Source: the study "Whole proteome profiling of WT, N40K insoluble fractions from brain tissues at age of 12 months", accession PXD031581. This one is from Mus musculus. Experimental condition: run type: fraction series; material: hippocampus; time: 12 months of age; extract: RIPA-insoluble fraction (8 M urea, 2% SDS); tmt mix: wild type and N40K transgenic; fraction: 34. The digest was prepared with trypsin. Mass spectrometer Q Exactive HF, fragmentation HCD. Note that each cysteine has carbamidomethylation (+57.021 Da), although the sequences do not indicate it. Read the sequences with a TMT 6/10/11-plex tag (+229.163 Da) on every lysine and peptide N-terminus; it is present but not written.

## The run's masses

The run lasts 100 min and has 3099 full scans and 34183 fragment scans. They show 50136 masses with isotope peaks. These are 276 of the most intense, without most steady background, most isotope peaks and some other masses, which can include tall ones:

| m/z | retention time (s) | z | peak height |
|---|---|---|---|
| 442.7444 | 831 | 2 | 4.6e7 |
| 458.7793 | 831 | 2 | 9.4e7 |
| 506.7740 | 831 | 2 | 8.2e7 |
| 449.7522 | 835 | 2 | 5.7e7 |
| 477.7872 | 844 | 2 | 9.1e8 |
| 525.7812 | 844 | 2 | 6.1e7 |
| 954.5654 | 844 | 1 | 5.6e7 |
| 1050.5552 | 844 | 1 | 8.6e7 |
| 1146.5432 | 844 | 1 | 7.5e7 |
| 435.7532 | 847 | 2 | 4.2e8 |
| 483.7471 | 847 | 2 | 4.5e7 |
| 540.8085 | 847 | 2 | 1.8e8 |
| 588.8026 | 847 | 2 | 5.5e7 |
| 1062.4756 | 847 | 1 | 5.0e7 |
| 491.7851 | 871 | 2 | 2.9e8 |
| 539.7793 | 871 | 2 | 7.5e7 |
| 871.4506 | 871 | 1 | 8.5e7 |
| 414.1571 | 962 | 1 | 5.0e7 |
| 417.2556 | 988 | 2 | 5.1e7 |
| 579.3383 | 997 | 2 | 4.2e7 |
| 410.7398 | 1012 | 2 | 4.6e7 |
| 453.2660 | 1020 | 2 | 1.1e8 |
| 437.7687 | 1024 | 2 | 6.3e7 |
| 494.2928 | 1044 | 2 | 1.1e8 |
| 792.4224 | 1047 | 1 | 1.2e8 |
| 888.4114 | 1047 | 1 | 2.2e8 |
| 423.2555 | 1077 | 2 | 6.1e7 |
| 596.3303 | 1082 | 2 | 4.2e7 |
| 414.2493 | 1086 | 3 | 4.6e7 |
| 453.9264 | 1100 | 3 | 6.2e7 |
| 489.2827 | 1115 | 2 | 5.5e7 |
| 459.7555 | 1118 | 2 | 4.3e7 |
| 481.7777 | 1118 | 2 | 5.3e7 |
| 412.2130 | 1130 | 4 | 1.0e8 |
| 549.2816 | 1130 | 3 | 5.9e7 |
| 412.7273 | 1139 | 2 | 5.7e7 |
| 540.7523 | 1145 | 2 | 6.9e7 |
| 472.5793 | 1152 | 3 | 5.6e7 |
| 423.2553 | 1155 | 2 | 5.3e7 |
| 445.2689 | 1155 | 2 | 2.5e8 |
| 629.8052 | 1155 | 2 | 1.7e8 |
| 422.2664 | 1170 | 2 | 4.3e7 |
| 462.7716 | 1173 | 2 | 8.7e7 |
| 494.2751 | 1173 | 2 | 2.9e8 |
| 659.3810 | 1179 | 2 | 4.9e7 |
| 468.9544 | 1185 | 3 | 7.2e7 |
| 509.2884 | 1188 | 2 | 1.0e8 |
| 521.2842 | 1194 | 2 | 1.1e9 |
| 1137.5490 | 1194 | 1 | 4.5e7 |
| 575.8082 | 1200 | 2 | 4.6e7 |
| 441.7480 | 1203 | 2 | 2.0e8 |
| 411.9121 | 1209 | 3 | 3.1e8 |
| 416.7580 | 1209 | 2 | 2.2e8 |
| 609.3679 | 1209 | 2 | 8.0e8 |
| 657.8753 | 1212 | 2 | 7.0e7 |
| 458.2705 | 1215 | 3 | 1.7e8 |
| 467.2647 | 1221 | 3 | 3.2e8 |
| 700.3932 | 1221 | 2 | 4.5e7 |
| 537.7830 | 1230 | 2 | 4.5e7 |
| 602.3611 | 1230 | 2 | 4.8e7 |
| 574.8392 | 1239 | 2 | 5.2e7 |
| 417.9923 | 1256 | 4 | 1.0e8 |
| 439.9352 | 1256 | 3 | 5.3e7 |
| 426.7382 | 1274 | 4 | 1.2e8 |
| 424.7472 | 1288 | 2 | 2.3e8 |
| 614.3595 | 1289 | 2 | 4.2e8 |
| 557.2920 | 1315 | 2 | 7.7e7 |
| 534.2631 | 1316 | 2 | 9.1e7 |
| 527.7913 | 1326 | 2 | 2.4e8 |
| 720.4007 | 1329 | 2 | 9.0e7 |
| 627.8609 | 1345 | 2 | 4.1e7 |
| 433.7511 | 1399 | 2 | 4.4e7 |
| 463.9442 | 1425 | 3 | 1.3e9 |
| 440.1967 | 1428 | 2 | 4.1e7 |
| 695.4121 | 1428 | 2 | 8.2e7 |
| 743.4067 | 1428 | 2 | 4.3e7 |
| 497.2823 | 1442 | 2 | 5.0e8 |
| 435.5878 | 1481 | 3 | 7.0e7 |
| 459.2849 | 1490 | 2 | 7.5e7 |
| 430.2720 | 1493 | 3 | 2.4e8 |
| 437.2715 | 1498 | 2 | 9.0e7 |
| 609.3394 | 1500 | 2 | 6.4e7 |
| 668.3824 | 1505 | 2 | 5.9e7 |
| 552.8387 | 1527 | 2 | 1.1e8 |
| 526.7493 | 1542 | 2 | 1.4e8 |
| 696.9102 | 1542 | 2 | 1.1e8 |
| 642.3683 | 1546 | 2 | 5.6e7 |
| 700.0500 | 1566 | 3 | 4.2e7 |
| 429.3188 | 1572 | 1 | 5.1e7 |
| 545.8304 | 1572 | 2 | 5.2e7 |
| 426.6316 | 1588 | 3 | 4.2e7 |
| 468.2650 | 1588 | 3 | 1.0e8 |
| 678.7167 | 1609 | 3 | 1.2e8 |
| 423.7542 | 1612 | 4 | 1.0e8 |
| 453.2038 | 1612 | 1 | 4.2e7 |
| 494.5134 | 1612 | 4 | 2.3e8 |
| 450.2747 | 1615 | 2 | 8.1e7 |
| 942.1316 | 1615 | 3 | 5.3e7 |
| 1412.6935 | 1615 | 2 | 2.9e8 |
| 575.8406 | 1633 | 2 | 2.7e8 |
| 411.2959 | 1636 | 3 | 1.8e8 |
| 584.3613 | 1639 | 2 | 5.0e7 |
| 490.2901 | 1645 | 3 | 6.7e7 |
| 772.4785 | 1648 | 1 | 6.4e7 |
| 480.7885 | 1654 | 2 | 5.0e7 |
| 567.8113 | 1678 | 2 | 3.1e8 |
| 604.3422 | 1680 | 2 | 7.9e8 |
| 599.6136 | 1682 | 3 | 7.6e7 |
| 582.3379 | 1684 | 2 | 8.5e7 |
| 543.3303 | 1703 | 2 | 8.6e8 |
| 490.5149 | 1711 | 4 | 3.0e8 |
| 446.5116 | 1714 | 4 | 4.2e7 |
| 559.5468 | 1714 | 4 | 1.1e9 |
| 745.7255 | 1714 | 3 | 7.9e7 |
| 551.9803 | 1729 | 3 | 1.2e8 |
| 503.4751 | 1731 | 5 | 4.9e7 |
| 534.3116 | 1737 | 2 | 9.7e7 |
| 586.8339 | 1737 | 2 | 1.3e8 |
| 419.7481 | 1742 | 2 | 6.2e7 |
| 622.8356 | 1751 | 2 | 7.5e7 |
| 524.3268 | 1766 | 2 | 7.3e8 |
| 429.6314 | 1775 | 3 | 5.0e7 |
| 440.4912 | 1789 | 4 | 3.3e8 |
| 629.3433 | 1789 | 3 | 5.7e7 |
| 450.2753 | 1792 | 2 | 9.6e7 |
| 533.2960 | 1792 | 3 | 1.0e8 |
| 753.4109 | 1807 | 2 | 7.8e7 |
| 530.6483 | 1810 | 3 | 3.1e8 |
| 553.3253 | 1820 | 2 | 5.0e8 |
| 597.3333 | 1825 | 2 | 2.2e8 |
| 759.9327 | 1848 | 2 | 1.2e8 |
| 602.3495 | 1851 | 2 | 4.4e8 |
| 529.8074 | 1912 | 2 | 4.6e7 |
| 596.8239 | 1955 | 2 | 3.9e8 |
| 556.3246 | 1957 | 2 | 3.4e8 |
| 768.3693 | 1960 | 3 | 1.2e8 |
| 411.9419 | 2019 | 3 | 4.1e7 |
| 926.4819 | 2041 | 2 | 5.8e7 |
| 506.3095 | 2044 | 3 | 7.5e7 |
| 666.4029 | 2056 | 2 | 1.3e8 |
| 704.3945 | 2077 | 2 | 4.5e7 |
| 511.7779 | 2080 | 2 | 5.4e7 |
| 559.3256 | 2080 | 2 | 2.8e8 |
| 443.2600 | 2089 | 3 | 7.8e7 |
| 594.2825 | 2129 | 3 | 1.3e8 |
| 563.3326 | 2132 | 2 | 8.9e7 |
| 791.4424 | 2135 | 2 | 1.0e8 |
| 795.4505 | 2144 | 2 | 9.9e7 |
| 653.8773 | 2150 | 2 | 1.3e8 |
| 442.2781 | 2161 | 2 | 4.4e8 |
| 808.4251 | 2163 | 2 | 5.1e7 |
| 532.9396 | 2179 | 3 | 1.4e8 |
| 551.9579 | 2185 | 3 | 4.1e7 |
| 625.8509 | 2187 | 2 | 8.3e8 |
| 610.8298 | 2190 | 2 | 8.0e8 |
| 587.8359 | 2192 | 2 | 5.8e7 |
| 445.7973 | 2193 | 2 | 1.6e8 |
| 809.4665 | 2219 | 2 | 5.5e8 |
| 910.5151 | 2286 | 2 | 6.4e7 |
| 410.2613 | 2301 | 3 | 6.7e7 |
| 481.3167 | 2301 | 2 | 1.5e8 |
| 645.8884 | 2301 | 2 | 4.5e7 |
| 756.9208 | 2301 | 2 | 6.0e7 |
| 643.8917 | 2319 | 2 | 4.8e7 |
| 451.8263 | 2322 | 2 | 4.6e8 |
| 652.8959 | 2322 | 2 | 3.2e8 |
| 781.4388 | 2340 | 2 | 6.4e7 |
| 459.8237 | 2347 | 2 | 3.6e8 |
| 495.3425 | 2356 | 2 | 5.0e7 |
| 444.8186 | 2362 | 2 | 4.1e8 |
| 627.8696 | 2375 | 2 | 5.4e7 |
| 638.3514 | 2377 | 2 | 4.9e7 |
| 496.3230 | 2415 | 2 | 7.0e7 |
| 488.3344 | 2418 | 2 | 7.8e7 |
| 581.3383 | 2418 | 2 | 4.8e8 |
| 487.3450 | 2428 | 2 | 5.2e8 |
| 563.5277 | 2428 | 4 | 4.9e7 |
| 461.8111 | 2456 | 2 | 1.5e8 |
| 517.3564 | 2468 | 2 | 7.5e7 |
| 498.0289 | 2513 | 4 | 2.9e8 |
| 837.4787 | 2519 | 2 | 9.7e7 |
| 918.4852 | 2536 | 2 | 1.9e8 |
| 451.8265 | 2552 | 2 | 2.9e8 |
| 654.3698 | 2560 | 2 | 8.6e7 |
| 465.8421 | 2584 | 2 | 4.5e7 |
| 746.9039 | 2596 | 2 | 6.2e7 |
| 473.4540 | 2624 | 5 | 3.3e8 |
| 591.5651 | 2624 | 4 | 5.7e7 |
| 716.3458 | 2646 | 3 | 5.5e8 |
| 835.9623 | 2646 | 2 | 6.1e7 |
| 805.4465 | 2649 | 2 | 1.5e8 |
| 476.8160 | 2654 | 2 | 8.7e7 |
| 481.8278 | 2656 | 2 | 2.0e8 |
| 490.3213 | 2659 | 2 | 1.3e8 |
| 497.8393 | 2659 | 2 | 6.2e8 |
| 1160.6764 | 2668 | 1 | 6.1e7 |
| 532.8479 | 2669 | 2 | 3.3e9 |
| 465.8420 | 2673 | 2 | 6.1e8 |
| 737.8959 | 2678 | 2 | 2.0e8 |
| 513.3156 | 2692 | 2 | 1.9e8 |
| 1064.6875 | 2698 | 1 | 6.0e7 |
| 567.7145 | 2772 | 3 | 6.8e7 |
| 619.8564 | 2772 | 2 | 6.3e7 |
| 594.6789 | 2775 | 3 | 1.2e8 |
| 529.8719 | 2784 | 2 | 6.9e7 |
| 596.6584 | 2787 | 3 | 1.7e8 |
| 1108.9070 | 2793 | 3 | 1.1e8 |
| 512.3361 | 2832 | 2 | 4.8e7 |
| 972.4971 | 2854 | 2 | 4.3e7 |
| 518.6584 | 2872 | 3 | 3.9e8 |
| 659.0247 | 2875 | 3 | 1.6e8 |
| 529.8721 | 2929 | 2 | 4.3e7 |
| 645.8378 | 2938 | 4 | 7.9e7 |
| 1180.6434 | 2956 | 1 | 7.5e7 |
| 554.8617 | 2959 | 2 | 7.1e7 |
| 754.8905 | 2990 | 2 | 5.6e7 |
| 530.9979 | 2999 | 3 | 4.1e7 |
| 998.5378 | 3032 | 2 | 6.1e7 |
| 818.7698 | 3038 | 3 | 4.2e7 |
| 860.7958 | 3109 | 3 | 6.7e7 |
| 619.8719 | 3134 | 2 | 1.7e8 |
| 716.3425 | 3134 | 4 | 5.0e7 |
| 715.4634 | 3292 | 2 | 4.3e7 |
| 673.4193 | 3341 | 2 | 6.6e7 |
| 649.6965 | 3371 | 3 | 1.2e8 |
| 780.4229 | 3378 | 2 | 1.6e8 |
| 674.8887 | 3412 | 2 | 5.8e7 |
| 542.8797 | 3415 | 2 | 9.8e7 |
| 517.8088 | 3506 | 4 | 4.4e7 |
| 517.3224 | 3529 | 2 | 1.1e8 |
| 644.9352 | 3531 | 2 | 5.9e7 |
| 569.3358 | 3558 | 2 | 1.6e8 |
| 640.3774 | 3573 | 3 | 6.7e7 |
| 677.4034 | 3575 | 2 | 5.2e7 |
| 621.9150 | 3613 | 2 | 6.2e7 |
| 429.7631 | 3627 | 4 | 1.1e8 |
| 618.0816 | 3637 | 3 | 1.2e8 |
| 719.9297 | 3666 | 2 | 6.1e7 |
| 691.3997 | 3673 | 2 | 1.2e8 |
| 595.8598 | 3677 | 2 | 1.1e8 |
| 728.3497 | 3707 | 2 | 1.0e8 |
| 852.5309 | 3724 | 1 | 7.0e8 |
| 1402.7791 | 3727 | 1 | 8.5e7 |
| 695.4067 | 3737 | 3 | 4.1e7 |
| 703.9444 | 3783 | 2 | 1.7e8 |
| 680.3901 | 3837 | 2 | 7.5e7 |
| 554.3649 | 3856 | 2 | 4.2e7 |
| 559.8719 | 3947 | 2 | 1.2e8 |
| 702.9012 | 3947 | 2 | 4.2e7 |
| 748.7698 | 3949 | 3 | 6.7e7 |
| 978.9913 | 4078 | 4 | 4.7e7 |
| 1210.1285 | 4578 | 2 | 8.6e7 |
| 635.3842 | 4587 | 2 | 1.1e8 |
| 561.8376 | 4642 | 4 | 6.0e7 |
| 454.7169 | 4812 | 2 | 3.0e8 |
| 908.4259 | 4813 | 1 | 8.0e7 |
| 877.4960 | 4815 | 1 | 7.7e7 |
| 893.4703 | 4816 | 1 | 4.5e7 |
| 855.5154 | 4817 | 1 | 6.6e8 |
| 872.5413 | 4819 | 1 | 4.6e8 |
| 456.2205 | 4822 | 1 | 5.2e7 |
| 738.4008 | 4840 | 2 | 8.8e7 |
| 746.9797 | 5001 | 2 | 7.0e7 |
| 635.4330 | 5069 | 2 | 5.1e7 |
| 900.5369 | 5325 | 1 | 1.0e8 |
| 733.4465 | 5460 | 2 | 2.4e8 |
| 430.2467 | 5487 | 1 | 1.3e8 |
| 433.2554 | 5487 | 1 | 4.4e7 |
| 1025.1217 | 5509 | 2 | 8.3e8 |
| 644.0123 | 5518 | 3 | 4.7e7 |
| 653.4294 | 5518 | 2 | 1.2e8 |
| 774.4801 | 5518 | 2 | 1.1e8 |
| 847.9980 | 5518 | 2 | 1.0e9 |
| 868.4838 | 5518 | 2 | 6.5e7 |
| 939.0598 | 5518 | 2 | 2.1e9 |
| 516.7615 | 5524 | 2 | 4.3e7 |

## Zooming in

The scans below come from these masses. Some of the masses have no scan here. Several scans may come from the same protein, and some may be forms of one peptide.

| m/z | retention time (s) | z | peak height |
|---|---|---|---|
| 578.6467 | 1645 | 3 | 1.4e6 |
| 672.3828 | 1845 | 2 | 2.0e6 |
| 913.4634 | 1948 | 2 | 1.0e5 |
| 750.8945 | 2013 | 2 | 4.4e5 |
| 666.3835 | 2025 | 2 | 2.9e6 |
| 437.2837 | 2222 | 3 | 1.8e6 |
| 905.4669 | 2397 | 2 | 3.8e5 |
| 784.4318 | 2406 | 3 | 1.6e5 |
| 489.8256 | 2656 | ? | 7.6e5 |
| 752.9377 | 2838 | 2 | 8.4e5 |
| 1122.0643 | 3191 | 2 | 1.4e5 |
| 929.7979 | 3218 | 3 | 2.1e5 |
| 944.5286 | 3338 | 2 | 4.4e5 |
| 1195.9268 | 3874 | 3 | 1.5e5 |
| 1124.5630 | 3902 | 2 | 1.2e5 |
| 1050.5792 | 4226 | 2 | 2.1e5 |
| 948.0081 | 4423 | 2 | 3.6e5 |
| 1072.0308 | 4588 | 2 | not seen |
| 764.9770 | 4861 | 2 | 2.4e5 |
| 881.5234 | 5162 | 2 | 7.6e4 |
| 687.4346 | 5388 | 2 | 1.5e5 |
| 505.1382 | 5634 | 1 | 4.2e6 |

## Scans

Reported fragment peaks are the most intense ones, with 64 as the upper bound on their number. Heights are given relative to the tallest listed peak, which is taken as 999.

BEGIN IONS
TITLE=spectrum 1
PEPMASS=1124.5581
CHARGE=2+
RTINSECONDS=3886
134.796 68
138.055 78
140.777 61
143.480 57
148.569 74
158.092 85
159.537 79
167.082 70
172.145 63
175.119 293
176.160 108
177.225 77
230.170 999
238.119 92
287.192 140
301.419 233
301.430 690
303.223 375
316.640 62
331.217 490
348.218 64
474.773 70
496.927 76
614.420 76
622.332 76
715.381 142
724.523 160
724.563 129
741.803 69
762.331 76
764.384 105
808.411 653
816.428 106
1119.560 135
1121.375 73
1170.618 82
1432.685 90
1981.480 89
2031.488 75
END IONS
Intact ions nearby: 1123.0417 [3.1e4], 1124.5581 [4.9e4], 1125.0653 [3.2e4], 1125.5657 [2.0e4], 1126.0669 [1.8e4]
Assignments: tag ion at 230.170 | y6 at 808.411 | b1 at 331.217 | a1 at 303.223 | y1 at 175.119 | b5 at 715.381 | y9 at 1119.560 | b6 at 816.428 | y12 at 1432.685 | y1-17 at 158.092 | y5 at 622.332
Peptide call: TPSAETPSEPVDWTFAQR
Match probability: 90%
Source protein: Kinesin-like protein KIF1B (Kif1b, Q60575)

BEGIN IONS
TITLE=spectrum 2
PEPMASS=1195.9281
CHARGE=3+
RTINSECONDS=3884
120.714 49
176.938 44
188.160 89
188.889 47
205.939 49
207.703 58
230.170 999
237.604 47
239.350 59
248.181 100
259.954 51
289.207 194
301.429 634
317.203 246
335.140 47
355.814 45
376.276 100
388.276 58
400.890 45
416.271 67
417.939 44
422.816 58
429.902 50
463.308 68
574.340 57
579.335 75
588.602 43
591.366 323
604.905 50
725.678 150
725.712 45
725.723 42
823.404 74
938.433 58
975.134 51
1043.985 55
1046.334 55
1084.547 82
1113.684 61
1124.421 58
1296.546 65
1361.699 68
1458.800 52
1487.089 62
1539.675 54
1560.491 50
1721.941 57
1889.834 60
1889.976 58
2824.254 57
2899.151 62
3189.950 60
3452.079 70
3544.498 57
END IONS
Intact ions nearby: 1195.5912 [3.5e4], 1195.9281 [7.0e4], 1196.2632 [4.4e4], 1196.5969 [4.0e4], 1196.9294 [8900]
Assignments: tag ion at 230.170 | y3 at 591.366 | b1 at 317.203 | a1 at 289.207 | y1 at 376.276 | y7 at 1084.547 | b3 at 579.335 | b5 at 823.404 | y2 at 463.308 | b2 at 416.271 | b9 at 1296.546 | a2 at 388.276 | b6 at 938.433 | y3-17 at 574.340
Peptide call: SVYEDDDNEATGNKIDYIYNTDQSK picked at isotope +1
Match probability: 85%
Source protein: Adhesion G protein-coupled receptor L3 (Adgrl3, Q80TS3)

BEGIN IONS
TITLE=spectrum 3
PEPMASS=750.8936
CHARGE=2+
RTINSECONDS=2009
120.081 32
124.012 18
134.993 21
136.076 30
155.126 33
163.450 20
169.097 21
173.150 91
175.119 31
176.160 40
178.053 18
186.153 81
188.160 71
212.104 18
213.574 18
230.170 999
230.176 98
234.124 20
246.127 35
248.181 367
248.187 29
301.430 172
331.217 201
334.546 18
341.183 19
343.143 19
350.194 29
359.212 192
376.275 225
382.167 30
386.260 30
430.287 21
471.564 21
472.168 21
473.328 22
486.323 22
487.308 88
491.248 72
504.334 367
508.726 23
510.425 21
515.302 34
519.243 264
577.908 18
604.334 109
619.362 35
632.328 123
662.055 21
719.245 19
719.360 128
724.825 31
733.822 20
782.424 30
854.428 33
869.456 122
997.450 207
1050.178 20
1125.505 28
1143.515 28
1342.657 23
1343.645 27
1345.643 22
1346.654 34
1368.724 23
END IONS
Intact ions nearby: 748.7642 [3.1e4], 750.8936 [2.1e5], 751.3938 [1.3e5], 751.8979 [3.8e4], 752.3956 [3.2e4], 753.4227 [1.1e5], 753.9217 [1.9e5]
Assignments: tag ion at 230.170 | y2 at 504.334 | b2 at 519.243 | y1 at 376.275 | b6 at 997.450 | a1 at 331.217 | b1 at 359.212 | b4 at 719.360 | b3 at 632.328 | y5 at 869.456 | a3 at 604.334 | y2-17 at 487.308 | a2 at 491.248 | y3 at 619.362 | imm(Y) at 136.076 | y4 at 782.424 | b7 at 1125.505 | y2-18 at 486.323
Peptide call: ECLSYDQK
Match probability: 99%
Source protein: Nuclear receptor coactivator 7 (Ncoa7, Q6DFV7)

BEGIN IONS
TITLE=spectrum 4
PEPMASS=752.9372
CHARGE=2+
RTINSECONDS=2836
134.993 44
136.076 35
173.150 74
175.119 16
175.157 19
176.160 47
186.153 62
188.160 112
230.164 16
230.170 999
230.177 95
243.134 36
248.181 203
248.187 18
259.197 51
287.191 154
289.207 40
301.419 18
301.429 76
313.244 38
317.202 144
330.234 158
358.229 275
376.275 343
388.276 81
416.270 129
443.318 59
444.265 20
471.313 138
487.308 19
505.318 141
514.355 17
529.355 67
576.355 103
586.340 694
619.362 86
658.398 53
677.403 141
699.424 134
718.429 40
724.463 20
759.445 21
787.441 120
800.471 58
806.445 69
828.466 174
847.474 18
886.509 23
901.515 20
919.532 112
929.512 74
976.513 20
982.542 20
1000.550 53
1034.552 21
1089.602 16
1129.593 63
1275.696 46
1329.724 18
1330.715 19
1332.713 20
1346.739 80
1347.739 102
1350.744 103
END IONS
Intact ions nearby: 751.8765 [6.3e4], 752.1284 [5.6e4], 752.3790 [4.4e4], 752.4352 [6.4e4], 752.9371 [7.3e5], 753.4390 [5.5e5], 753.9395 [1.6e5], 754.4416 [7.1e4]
Assignments: tag ion at 230.170 | b4 at 586.340 | y1 at 376.275 | b2 at 358.229 | b6 at 828.466 | a2 at 330.234 | b1 at 287.191 | y2 at 505.318 | y4 at 677.403 | b3 at 471.313 | b5 at 699.424 | y6 at 919.532 | y3 at 576.355 | b7 at 929.512 | y5 at 806.445 | b9 at 1129.593 | a3 at 443.318 | a6 at 800.471 | b8 at 1000.550 | a1 at 259.197 | internal LE at 243.134 | y7 at 1034.552 | y6-18 at 901.515 | b8-18 at 982.542 | y2-18 at 487.308
Peptide call: GALDLETAEK
Match probability: 99%
Source protein: Nuclear receptor coactivator 7 (Ncoa7, Q6DFV7)

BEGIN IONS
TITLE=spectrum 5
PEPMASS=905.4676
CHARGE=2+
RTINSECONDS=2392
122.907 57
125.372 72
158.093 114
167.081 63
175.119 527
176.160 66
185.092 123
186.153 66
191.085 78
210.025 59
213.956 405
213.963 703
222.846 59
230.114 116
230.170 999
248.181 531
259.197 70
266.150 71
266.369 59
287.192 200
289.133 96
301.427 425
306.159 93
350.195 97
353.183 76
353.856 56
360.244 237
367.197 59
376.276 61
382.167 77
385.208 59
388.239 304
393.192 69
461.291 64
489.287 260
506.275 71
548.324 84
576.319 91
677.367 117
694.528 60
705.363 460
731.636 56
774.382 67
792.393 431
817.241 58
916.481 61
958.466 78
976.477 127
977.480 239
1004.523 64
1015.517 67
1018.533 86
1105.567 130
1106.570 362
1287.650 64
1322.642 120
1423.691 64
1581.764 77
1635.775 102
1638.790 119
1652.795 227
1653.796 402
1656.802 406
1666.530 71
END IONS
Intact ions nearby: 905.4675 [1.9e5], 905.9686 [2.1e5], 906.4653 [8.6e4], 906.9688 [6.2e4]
Assignments: tag ion at 230.170 | y1 at 175.119 | b5 at 705.363 | b6 at 792.393 | b2 at 388.239 | b3 at 489.287 | a2 at 360.244 | b1 at 287.192 | y10 at 1105.567 | b8 at 976.477 | a5 at 677.367 | y1-17 at 158.093 | y2-17 at 289.133 | y2 at 306.159 | b4 at 576.319 | y9 at 1018.533 | a4 at 548.324 | b8-18 at 958.466 | y4 at 506.275 | a1 at 259.197 | y3 at 393.192 | b6-18 at 774.382 | a3 at 461.291 | internal PSVT at 385.208
Peptide call: GTTSESPSVTQLSMR
Match probability: 99%
Source protein: Nuclear receptor coactivator 7 (Ncoa7, Q6DFV7)

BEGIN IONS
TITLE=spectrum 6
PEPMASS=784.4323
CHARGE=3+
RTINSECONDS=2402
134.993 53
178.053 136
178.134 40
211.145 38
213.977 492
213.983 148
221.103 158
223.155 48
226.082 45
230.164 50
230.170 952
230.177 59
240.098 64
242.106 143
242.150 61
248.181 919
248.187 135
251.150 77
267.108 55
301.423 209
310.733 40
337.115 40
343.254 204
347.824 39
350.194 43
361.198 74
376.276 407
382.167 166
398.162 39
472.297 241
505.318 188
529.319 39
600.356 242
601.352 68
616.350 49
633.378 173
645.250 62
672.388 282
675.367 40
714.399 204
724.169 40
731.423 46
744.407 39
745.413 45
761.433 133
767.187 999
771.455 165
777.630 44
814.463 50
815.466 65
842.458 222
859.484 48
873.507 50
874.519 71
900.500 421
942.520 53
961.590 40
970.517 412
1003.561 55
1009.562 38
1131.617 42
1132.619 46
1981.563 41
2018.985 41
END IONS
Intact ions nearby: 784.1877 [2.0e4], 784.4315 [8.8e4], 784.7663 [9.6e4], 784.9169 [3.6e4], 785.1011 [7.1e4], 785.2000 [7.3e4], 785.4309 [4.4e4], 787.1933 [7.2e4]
Assignments: tag ion at 230.170 | b6 at 970.517 | y1 at 376.276 | b3 at 600.356 | b2 at 472.297 | b5 at 842.458 | b1 at 343.254 | b4 at 714.399 | y2 at 505.318 | y3 at 633.378 | y4 at 761.433 | y5 at 874.519 | y6 at 1003.561 | a6 at 942.520 | a5 at 814.463 | y3-17 at 616.350 | y7 13C at 1132.619 | y7 at 1131.617 | y4-17 at 744.407
Peptide call: LEQNQQHLQELQQEK
Match probability: 99%
Source protein: Lys-63-specific deubiquitinase BRCC36 (Brcc3, P46737)

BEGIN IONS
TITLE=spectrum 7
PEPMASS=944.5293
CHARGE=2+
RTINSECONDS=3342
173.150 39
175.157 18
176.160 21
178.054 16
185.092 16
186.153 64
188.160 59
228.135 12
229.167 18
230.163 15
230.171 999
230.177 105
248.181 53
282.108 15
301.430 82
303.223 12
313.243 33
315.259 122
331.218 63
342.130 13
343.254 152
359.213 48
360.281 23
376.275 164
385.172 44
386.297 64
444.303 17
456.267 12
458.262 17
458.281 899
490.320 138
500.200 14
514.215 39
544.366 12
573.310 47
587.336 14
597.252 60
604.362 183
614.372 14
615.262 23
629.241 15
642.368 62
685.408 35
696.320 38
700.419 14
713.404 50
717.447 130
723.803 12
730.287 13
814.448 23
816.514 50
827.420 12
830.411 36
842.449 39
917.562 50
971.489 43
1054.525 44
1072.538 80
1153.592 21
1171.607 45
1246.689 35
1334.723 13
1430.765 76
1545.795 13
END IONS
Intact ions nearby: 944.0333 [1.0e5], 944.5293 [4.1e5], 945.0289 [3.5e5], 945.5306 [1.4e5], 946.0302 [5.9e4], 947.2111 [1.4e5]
Assignments: tag ion at 230.171 | b2 at 458.281 | y3 at 604.362 | y1 at 376.275 | b1 at 343.254 | y2 at 490.320 | y4 at 717.447 | a1 at 315.259 | b8 at 1072.538 | y11 at 1430.765 | b4 at 642.368 | b5 at 713.404 | y6 at 917.562 | y5 at 816.514 | b9 at 1171.607 | b8-18 at 1054.525 | internal PSAE at 385.172 | b7 at 971.489 | b6 at 842.449 | internal PSAEE at 514.215 | a5 at 685.408 | y9 at 1246.689 | a6 at 814.448 | internal PSAEET at 615.262 | b9-18 at 1153.592 | internal PS at 185.092 | y4-17 at 700.419 | a4 at 614.372 | y3-17 at 587.336 | y12 at 1545.795 | internal IN at 228.135
Peptide call: LDPSAEETVINNK
Match probability: 99%
Source protein: Nuclear receptor coactivator 7 (Ncoa7, Q6DFV7)

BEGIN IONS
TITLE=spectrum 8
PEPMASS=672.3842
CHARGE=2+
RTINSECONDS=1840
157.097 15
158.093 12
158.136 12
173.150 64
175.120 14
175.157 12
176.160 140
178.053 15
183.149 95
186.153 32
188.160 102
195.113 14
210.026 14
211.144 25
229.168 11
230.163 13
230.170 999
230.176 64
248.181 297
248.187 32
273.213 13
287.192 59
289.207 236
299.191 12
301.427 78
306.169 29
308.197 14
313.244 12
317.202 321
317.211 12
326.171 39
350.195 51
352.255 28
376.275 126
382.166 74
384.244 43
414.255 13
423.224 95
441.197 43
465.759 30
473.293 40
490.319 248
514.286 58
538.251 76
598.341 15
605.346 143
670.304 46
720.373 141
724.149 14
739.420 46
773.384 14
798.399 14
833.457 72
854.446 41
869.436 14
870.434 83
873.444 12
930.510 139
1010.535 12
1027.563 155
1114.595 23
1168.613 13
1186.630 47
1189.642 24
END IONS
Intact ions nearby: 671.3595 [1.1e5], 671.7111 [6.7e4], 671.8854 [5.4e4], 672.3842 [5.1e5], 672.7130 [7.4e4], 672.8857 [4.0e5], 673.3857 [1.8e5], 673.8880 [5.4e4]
Assignments: tag ion at 230.170 | b1 at 317.202 | y2 at 490.319 | a1 at 289.207 | y7 at 1027.563 | y3 at 605.346 | y4 at 720.373 | y6 at 930.510 | y1 at 376.275 | internal PPLD at 423.224 | internal PPLDD at 538.251 | y5 at 833.457 | y7^2 at 514.286 | b5 at 739.420 | internal PLDD at 441.197 | b6 at 854.446 | y2-17 at 473.293 | internal PLD at 326.171 | y6^2 at 465.759 | internal PPL at 308.197 | b2 at 414.255 | y7-17 at 1010.535
Peptide call: SPPLDDNK
Match probability: 99%
Source protein: Complement C1q tumor necrosis factor-related protein 5 (C1qtnf5, Q8K479)

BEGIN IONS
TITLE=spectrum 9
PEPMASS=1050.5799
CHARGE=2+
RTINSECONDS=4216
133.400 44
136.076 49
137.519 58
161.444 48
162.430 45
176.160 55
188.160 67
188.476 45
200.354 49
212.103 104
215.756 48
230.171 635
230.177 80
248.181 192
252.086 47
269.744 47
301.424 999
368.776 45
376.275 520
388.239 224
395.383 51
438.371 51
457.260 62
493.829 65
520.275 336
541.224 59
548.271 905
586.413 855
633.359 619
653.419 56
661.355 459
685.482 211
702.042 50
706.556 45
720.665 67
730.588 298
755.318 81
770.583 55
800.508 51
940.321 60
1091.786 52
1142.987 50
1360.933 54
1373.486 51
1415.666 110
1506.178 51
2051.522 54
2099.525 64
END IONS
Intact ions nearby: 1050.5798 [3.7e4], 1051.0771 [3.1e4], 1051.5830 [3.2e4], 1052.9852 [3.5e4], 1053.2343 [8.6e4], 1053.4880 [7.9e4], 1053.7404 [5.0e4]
Assignments: b3 at 548.271 | y3 at 586.413 | tag ion at 230.171 | a4 at 633.359 | y1 at 376.275 | b4 at 661.355 | a3 at 520.275 | b2 at 388.239 | y4 at 685.482 | b11 at 1415.666 | internal PN at 212.103 | internal PNAEE at 541.224 | y5 at 800.508
Peptide call: GTCIPNAEEVDVPIK
Match probability: 99%
Source protein: Ephrin type-B receptor 1 (Ephb1, Q8CBF3)

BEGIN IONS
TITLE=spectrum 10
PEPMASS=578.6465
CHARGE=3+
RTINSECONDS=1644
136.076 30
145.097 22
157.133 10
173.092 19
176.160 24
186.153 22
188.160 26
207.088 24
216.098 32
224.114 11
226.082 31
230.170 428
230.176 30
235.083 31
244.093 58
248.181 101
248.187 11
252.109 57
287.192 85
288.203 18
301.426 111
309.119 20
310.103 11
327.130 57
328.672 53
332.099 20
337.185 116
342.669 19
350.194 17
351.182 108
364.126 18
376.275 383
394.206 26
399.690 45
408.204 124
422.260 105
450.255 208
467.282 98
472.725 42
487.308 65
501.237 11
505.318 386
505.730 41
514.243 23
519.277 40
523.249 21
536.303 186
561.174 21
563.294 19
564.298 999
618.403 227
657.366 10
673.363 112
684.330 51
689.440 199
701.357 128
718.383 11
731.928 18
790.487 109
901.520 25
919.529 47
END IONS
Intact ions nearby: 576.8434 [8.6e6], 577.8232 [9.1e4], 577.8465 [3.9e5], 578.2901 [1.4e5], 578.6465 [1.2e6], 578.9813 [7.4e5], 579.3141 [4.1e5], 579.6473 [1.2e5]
Assignments: b3 at 564.298 | tag ion at 230.170 | y2 at 505.318 | y1 at 376.275 | y3 at 618.403 | b2 at 450.255 | y4 at 689.440 | a3 at 536.303 | b4 at 701.357 | b5^2 at 408.204 | a4 at 673.363 | y5 at 790.487 | b4^2 at 351.182 | a2 at 422.260 | b1 at 287.192 | y2-18 at 487.308 | internal NE at 244.093 | internal NH at 252.109 | b4-17 at 684.330 | y6 at 919.529 | b5-17^2 at 399.690 | b6^2 at 472.725 | internal NE-28 at 216.098 | internal NE-18 at 226.082 | imm(Y) at 136.076 | y6-18 at 901.520 | b7-18^2 at 514.243 | internal TA-28 at 145.097 | b7^2 at 523.249 | b4-17^2 at 342.669 | internal TA at 173.092 | internal NH-28 at 224.114
Peptide call: GYNHNETALEK
Match probability: 99%
Source protein: Adhesion G protein-coupled receptor L3 (Adgrl3, Q80TS3)

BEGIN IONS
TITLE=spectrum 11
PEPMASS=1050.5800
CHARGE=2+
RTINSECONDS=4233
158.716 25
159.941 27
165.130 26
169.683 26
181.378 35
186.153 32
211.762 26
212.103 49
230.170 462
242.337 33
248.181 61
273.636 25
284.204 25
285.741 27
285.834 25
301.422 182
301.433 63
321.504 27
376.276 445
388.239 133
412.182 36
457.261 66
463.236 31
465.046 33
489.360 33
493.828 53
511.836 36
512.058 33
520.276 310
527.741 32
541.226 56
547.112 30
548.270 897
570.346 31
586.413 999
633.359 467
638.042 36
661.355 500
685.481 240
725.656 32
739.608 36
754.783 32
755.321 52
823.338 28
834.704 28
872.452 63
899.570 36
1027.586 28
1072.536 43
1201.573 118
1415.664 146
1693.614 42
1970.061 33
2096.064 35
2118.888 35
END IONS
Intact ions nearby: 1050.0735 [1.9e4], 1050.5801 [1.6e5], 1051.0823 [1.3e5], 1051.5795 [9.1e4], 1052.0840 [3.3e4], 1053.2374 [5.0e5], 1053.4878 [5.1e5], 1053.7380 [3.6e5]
The same precursor as scan 9 and at about the same time. The peaks in common include scan 9's b2, b3, b4, b11, y1, y3 and y4.
Assignments: y3 at 586.413 | b3 at 548.270 | b4 at 661.355 | a4 at 633.359 | tag ion at 230.170 | y1 at 376.276 | a3 at 520.276 | y4 at 685.481 | b11 at 1415.664 | b2 at 388.239 | b9 at 1201.573 | b6 at 872.452 | internal PNAEE at 541.226 | internal PN at 212.103 | b8 at 1072.536 | y6 at 899.570 | internal PNAE at 412.182 | y2 at 489.360
Peptide call: GTCIPNAEEVDVPIK
Match probability: 99%
Source protein: Ephrin type-B receptor 1 (Ephb1, Q8CBF3)

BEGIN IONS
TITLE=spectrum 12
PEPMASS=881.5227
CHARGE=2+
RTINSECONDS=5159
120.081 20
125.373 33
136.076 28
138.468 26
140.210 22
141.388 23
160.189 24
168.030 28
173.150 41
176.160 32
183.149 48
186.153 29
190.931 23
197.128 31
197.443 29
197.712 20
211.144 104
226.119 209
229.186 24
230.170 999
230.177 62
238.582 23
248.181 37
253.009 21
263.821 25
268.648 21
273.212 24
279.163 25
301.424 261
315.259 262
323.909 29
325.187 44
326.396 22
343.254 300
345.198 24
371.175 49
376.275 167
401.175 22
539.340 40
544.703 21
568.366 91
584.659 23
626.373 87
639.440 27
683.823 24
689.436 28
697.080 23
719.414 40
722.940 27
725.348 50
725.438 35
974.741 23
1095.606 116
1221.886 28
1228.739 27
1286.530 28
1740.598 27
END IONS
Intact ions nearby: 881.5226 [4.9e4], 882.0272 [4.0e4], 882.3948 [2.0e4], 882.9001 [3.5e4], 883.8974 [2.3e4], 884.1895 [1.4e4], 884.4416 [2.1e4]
Assignments: tag ion at 230.170 | b1 at 343.254 | a1 at 315.259 | y1 at 376.275 | y7 at 1095.606 | b3 at 568.366 | y3 at 626.373 | internal PLC at 371.175 | internal PQV at 325.187 | y2 at 539.340 | y4 at 725.438 | imm(Y) at 136.076
Peptide call: IPQVPLCVSYK
Match probability: 99%
Source protein: Bridge-like lipid transfer protein family member 2 (Bltp2, Q5SYL3)

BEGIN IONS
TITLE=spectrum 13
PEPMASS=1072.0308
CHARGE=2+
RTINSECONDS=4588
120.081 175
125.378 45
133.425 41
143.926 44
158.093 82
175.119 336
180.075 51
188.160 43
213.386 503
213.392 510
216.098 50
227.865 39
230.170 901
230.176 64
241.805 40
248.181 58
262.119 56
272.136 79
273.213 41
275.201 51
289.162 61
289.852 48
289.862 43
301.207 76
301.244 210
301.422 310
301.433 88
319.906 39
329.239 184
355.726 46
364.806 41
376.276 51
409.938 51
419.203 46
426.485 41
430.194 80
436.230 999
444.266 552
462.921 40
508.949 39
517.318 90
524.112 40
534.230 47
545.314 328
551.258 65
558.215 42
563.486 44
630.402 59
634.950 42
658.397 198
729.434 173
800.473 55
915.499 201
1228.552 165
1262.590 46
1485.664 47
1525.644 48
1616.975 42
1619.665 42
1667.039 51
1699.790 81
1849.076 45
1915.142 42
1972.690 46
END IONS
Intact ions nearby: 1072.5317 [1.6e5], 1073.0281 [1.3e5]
Assignments: y4 at 436.230 | tag ion at 230.170 | b2 at 444.266 | y1 at 175.119 | b3 at 545.314 | a1 at 301.244 | b7 at 915.499 | b4 at 658.397 | b1 at 329.239 | imm(F) at 120.081 | b5 at 729.434 | y11 at 1228.552 | a3 at 517.318 | y1-17 at 158.093 | y16 at 1699.790 | internal SQVD at 430.194 | y3-17 at 272.136 | y5 at 551.258 | y3 at 289.162 | a4 at 630.402 | internal FGG at 262.119 | b6 at 800.473 | internal SQ at 216.098 | y5-17 at 534.230 | y14 at 1485.664 | y4-17 at 419.203
Peptide call: VDTIAADESFSQVDFGGR
Match probability: 99%
Source protein: Ephrin type-B receptor 1 (Ephb1, Q8CBF3)

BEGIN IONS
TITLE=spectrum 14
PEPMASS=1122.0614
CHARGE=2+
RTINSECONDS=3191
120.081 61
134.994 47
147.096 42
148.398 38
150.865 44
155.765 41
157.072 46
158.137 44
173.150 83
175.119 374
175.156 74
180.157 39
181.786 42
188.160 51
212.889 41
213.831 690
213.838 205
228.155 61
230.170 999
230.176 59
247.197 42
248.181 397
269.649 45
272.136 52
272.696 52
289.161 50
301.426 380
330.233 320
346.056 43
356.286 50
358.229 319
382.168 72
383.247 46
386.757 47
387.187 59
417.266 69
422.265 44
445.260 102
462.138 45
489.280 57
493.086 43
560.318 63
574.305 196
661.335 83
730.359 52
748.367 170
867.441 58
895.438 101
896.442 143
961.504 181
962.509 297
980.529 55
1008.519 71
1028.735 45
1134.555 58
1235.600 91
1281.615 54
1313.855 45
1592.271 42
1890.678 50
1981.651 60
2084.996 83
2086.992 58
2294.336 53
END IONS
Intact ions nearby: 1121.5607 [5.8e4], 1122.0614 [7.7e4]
Assignments: tag ion at 230.170 | y1 at 175.119 | a1 at 330.233 | b1 at 358.229 | y9 13C at 962.509 | b3 at 574.305 | y9 at 961.504 | b5 at 748.367 | b6 13C at 896.442 | b2 at 445.260 | b6 at 895.438 | b4 at 661.335 | b7 at 1008.519 | a2 at 417.266 | y5 at 560.318 | imm(F) at 120.081 | internal ITGD at 387.187 | a6 at 867.441 | y4 at 489.280 | a7 at 980.529 | b10 at 1281.615 | b5-18 at 730.359 | y2-17 at 272.136 | y2 at 289.161
Peptide call: QSESSFITGDINSSASLNR picked at isotope +1
Match probability: 90%
Source protein: Adhesion G protein-coupled receptor L3 (Adgrl3, Q80TS3)

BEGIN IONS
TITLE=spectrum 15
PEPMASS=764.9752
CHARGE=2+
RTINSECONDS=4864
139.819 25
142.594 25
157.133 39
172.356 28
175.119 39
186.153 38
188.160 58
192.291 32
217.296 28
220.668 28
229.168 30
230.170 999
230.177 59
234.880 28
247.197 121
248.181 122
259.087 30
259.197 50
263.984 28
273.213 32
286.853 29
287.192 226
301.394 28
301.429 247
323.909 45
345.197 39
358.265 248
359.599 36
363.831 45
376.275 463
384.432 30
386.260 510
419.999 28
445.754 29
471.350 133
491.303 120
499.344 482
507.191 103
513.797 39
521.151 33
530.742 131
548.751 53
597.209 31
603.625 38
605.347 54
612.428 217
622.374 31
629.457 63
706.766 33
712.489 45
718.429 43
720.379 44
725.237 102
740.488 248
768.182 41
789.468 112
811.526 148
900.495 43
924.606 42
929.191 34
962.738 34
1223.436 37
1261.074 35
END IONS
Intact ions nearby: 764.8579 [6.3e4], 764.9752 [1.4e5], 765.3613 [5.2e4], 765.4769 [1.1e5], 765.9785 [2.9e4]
Assignments: tag ion at 230.170 | b2 at 386.260 | b3 at 499.344 | y1 at 376.275 | b5 at 740.488 | a2 at 358.265 | b1 at 287.192 | b4 at 612.428 | b6 at 811.526 | a3 at 471.350 | y2 at 491.303 | y5 at 789.468 | y3 at 605.347 | a1 at 259.197 | a5 at 712.489 | y6-17 at 900.495 | y4 at 718.429 | b7 at 924.606
Peptide call: GVLLQALNDK
Match probability: 99%
Source protein: Kinesin-like protein KIF1B (Kif1b, Q60575)

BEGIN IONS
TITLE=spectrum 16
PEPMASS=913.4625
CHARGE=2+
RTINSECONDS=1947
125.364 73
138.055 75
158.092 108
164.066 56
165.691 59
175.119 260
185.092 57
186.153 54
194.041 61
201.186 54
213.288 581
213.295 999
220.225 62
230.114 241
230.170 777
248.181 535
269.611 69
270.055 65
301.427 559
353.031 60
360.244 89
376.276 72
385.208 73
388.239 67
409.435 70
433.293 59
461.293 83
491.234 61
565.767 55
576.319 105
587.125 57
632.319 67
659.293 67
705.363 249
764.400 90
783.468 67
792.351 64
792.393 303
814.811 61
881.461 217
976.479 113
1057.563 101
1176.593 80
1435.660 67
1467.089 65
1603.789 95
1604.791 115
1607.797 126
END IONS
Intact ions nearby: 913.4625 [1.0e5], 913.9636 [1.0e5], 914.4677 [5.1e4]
Relative to scan 5, the neutral mass is about 15.99 Da heavier. The peaks in common include that scan's b2, b4, b5, b6, b8 and y1.
Assignments: tag ion at 230.170 | b6 at 792.393 | y1 at 175.119 | b5 at 705.363 | parent-64^2 at 881.461 | b8 at 976.479 | y1-17 at 158.092 | b4 at 576.319 | y10-64 at 1057.563 | a6 at 764.400 | a2 at 360.244 | a3 at 461.293 | b10 at 1176.593 | internal PSVT at 385.208 | b2 at 388.239 | y5-18 at 632.319
Peptide call: GTTSESPSVTQLSM[Oxidation]R
Match probability: 99%
Source protein: Nuclear receptor coactivator 7 (Ncoa7, Q6DFV7)

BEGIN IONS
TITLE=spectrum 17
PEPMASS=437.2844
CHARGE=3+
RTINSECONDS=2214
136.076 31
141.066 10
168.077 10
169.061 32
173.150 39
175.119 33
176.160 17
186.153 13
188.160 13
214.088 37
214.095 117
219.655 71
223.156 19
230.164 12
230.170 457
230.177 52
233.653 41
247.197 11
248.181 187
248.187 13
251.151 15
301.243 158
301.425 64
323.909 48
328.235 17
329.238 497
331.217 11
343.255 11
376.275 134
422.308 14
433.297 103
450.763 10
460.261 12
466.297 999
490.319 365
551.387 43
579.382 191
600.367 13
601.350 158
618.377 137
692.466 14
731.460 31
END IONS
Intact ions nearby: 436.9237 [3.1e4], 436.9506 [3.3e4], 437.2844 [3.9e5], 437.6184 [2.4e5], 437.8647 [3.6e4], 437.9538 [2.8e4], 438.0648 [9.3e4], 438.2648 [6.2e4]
Assignments: b2 at 466.297 | b1 at 329.238 | tag ion at 230.170 | y3 at 490.319 | b3 at 579.382 | y4-17 at 601.350 | a1 at 301.243 | y4 at 618.377 | y1 at 376.275 | y2 at 433.297 | a3 at 551.387 | b2^2 at 233.653 | y5 at 731.460 | internal HL-28 at 223.156 | internal HL at 251.151 | b4 at 692.466 | y4-18 at 600.367
Peptide call: VHLLQGGK
Match probability: 99%
Source protein: Synaptotagmin-5 (Syt5, Q9R0N5)

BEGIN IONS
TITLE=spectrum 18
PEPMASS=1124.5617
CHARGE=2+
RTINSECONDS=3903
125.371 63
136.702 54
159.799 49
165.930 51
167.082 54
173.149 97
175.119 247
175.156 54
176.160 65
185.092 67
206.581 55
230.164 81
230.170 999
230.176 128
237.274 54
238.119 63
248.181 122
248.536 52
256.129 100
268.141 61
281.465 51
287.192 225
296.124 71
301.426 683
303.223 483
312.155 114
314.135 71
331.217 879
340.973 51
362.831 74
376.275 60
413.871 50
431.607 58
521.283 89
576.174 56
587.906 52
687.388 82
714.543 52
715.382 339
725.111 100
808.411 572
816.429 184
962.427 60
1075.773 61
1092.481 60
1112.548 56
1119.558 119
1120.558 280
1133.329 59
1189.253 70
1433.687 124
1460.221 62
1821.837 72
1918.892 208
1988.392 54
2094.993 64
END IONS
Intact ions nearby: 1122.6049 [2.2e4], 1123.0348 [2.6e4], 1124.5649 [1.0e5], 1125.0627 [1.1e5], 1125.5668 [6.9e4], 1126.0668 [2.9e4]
Same precursor as scan 1 and at about the same time. Shared peaks include scan 1's b1, b5, b6, y1, y6 and y9.
Assignments: tag ion at 230.170 | b1 at 331.217 | y6 at 808.411 | a1 at 303.223 | b5 at 715.382 | y1 at 175.119 | b6 at 816.429 | y9 at 1119.558 | internal PVD at 312.155 | internal PSA at 256.129 | y4 at 521.283 | a5 at 687.388 | internal PSE-18 at 296.124 | internal PSE at 314.135 | internal PSA-18 at 238.119
Peptide call: TPSAETPSEPVDWTFAQR
Match probability: 90%
Source protein: Kinesin-like protein KIF1B (Kif1b, Q60575)

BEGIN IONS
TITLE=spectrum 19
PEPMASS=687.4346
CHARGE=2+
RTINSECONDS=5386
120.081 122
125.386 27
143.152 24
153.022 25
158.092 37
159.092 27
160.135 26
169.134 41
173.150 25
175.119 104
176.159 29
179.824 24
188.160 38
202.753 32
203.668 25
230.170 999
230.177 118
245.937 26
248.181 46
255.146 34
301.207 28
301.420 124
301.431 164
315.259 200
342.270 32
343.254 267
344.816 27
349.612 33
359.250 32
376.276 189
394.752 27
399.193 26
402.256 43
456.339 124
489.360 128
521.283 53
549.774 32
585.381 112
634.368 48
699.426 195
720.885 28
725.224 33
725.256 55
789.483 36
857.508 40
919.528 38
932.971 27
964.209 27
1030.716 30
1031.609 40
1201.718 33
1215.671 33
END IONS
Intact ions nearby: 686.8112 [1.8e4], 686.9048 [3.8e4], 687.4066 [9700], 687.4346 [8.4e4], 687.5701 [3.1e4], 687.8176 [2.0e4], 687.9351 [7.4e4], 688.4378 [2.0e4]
Assignments: tag ion at 230.170 | b1 at 343.254 | a1 at 315.259 | b4 at 699.426 | y1 at 376.276 | y2 at 489.360 | b2 at 456.339 | b3 at 585.381 | y6 at 1031.609 | y4 at 789.483 | y1-17 at 359.250 | imm(W) at 159.092
Peptide call: ILENWLK
Match probability: 98%
Source protein: Germinal-center associated nuclear protein (Mcm3ap, Q9WUU9)

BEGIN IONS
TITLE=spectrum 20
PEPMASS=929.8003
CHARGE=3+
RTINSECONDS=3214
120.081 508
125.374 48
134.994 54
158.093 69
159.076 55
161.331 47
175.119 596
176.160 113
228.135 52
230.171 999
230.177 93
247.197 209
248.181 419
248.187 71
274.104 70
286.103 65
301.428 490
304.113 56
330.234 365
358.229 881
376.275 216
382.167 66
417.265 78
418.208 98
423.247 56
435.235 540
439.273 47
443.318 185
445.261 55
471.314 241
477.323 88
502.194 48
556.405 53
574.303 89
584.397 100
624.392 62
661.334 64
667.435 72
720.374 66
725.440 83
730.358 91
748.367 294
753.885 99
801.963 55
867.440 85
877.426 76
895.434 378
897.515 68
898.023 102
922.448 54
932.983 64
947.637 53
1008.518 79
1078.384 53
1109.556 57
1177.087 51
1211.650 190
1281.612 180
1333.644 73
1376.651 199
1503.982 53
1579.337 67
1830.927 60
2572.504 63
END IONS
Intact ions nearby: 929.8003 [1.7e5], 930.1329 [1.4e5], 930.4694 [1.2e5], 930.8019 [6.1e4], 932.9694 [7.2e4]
Assignments: tag ion at 230.171 | b1 at 358.229 | y1 at 175.119 | y3 at 435.235 | imm(F) at 120.081 | b6 at 895.434 | a1 at 330.234 | b5 at 748.367 | y12-17 at 1376.651 | b10 at 1281.612 | y13^2 at 753.885 | y3-17 at 418.208 | b5-18 at 730.358 | b3 at 574.303 | a6 at 867.440 | b7 at 1008.518 | a2 at 417.265 | b6-18 at 877.426 | internal TGD at 274.104 | y1-17 at 158.093 | y5 at 720.374 | internal SES-18 at 286.103 | b4 at 661.334 | b8 at 1109.556 | internal SES at 304.113 | b2 at 445.261 | internal TG at 159.076 | internal IN at 228.135
Peptide call: QSESSFITGDINSSASLNREPYR
Match probability: 99%
Source protein: a variant or close relative of Adhesion G protein-coupled receptor L3 (Adgrl3, Q80TS3)

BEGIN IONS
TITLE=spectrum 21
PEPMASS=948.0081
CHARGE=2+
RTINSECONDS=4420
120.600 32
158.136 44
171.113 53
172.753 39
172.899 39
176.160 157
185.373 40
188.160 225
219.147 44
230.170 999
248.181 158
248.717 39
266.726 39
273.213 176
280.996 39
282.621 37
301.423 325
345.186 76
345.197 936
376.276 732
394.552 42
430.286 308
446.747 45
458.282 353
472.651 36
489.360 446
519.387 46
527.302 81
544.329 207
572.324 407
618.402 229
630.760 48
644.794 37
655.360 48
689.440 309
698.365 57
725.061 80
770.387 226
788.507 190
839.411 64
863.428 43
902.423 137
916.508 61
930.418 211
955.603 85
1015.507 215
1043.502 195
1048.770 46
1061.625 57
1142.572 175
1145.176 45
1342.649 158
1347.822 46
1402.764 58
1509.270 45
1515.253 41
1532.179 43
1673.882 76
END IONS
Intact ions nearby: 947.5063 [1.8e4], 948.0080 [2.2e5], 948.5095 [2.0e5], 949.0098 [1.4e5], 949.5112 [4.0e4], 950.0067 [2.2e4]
Assignments: tag ion at 230.170 | b1 at 345.197 | y1 at 376.276 | y2 at 489.360 | b3 at 572.324 | b2 at 458.282 | y4 at 689.440 | a2 at 430.286 | y3 at 618.402 | b5-64 at 770.387 | b6-64 at 930.418 | a3 at 544.329 | b7-64 at 1043.502 | y5 at 788.507 | b8-64 at 1142.572 | b10-64 at 1342.649 | y7 at 1061.625 | internal VA at 171.113 | b4-64 at 655.360
Peptide call: DLNM[Oxidation]DCIVAEIK
Match probability: 99%

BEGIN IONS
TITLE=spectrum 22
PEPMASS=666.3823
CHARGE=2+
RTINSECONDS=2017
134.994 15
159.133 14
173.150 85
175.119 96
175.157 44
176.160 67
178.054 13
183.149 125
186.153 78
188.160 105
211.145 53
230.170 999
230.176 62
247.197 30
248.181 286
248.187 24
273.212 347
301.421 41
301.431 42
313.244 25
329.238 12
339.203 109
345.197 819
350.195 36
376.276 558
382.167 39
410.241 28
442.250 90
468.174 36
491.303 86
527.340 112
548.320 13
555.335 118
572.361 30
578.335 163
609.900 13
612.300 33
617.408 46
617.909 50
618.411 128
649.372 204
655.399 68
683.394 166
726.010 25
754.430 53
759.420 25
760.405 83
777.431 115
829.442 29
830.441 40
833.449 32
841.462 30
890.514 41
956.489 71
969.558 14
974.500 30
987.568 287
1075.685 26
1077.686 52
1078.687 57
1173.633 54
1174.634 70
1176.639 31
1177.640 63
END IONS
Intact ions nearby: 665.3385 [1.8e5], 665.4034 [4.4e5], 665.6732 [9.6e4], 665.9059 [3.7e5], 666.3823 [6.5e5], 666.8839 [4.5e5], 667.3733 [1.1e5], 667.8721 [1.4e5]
Assignments: tag ion at 230.170 | b1 at 345.197 | y1 at 376.276 | y7 at 987.568 | y4 at 649.372 | b4 at 683.394 | y3 at 578.335 | internal PL-28 at 183.149 | b3 at 555.335 | y5 at 777.431 | a3 at 527.340 | internal PLQ at 339.203 | b2 at 442.250 | y2 at 491.303 | y5-17 at 760.405 | b7 at 956.489 | a4 at 655.399 | b5 at 754.430 | internal PL at 211.145 | y6 at 890.514 | internal PLQASD at 612.300 | b6 at 841.462 | internal PLQA at 410.241 | y5-18 at 759.420 | y7-18 at 969.558
Peptide call: DPLQASDK
Match probability: 99%
Source protein: Adhesion G protein-coupled receptor L3 (Adgrl3, Q80TS3)

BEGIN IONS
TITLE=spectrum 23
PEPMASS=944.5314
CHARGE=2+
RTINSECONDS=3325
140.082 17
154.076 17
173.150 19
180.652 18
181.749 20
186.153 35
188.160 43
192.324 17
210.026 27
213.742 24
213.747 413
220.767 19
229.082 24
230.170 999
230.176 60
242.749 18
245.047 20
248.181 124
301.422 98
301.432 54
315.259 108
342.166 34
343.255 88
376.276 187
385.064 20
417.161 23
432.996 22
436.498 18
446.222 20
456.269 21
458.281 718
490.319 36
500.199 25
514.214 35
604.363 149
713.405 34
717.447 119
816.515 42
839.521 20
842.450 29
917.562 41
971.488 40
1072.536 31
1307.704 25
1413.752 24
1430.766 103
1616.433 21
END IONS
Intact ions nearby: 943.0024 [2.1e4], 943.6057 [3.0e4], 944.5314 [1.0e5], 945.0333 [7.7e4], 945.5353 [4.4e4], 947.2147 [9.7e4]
The same precursor as scan 7 and at about the same time. The peaks in common include scan 7's b8, y1, y2, y3, y4, y5, y6 and y11.
Assignments: tag ion at 230.170 | b2 at 458.281 | y1 at 376.276 | y3 at 604.363 | y4 at 717.447 | a1 at 315.259 | y11 at 1430.766 | b1 at 343.255 | y5 at 816.515 | y6 at 917.562 | b7 at 971.488 | y2 at 490.319 | internal PSAEE at 514.214 | b5 at 713.405 | b8 at 1072.536 | b6 at 842.450 | y11-17 at 1413.752 | internal SAEE at 417.161
Peptide call: LDPSAEETVINNK
Match probability: 99%
Source protein: Nuclear receptor coactivator 7 (Ncoa7, Q6DFV7)

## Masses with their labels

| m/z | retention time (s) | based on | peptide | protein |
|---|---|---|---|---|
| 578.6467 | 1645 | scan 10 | GYNHNETALEK | Adgrl3 |
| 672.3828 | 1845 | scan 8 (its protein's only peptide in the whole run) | SPPLDDNK | C1qtnf5 (rests on one peptide) |
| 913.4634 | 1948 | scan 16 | GTTSESPSVTQLSM[Oxidation]R | Ncoa7 |
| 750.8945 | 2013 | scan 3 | ECLSYDQK | Ncoa7 |
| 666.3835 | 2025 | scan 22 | DPLQASDK | Adgrl3 |
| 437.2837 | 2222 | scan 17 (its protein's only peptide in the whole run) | VHLLQGGK | Syt5 (rests on one peptide) |
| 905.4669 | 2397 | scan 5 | GTTSESPSVTQLSMR | Ncoa7 |
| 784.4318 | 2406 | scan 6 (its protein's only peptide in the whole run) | LEQNQQHLQELQQEK | Brcc3 (rests on one peptide) |
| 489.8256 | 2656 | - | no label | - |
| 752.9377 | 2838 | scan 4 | GALDLETAEK | Ncoa7 |
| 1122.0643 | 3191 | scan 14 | QSESSFITGDINSSASLNR picked at isotope +1 | Adgrl3 |
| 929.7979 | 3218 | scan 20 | QSESSFITGDINSSASLNREPYR | a variant or close relative of Adgrl3 |
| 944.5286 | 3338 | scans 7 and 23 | LDPSAEETVINNK | Ncoa7 |
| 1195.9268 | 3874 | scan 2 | SVYEDDDNEATGNKIDYIYNTDQSK picked at isotope +1 | Adgrl3 |
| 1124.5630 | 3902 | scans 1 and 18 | TPSAETPSEPVDWTFAQR | Kif1b |
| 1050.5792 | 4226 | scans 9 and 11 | GTCIPNAEEVDVPIK | Ephb1 |
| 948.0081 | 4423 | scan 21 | DLNM[Oxidation]DCIVAEIK | - |
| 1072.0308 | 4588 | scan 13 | VDTIAADESFSQVDFGGR | Ephb1 |
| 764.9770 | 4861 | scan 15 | GVLLQALNDK | Kif1b |
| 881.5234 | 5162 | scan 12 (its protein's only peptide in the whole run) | IPQVPLCVSYK | Bltp2 (rests on one peptide) |
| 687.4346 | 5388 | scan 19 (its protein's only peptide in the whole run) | ILENWLK | Mcm3ap (rests on one peptide) |
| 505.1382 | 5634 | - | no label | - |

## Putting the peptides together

- Scans 1, 15 and 18: 2 peptides of Kinesin-like protein KIF1B (Kif1b, Q60575). These scans cover residues 647-664 and 1776-1785 of its 1816 residues.
- Scans 2, 10, 14, 20 and 22: 5 peptides of Adhesion G protein-coupled receptor L3 (Adgrl3, Q80TS3) or of its close relatives.
- Scans 3, 4, 5, 7, 16 and 23: 4 peptides of Nuclear receptor coactivator 7 (Ncoa7, Q6DFV7). These scans cover residues 384-398, 439-446, 478-487 and 591-603 of its 943 residues.
- Scans 9, 11 and 13: 2 peptides of Ephrin type-B receptor 1 (Ephb1, Q8CBF3). These scans cover residues 137-154 and 223-237 of its 984 residues.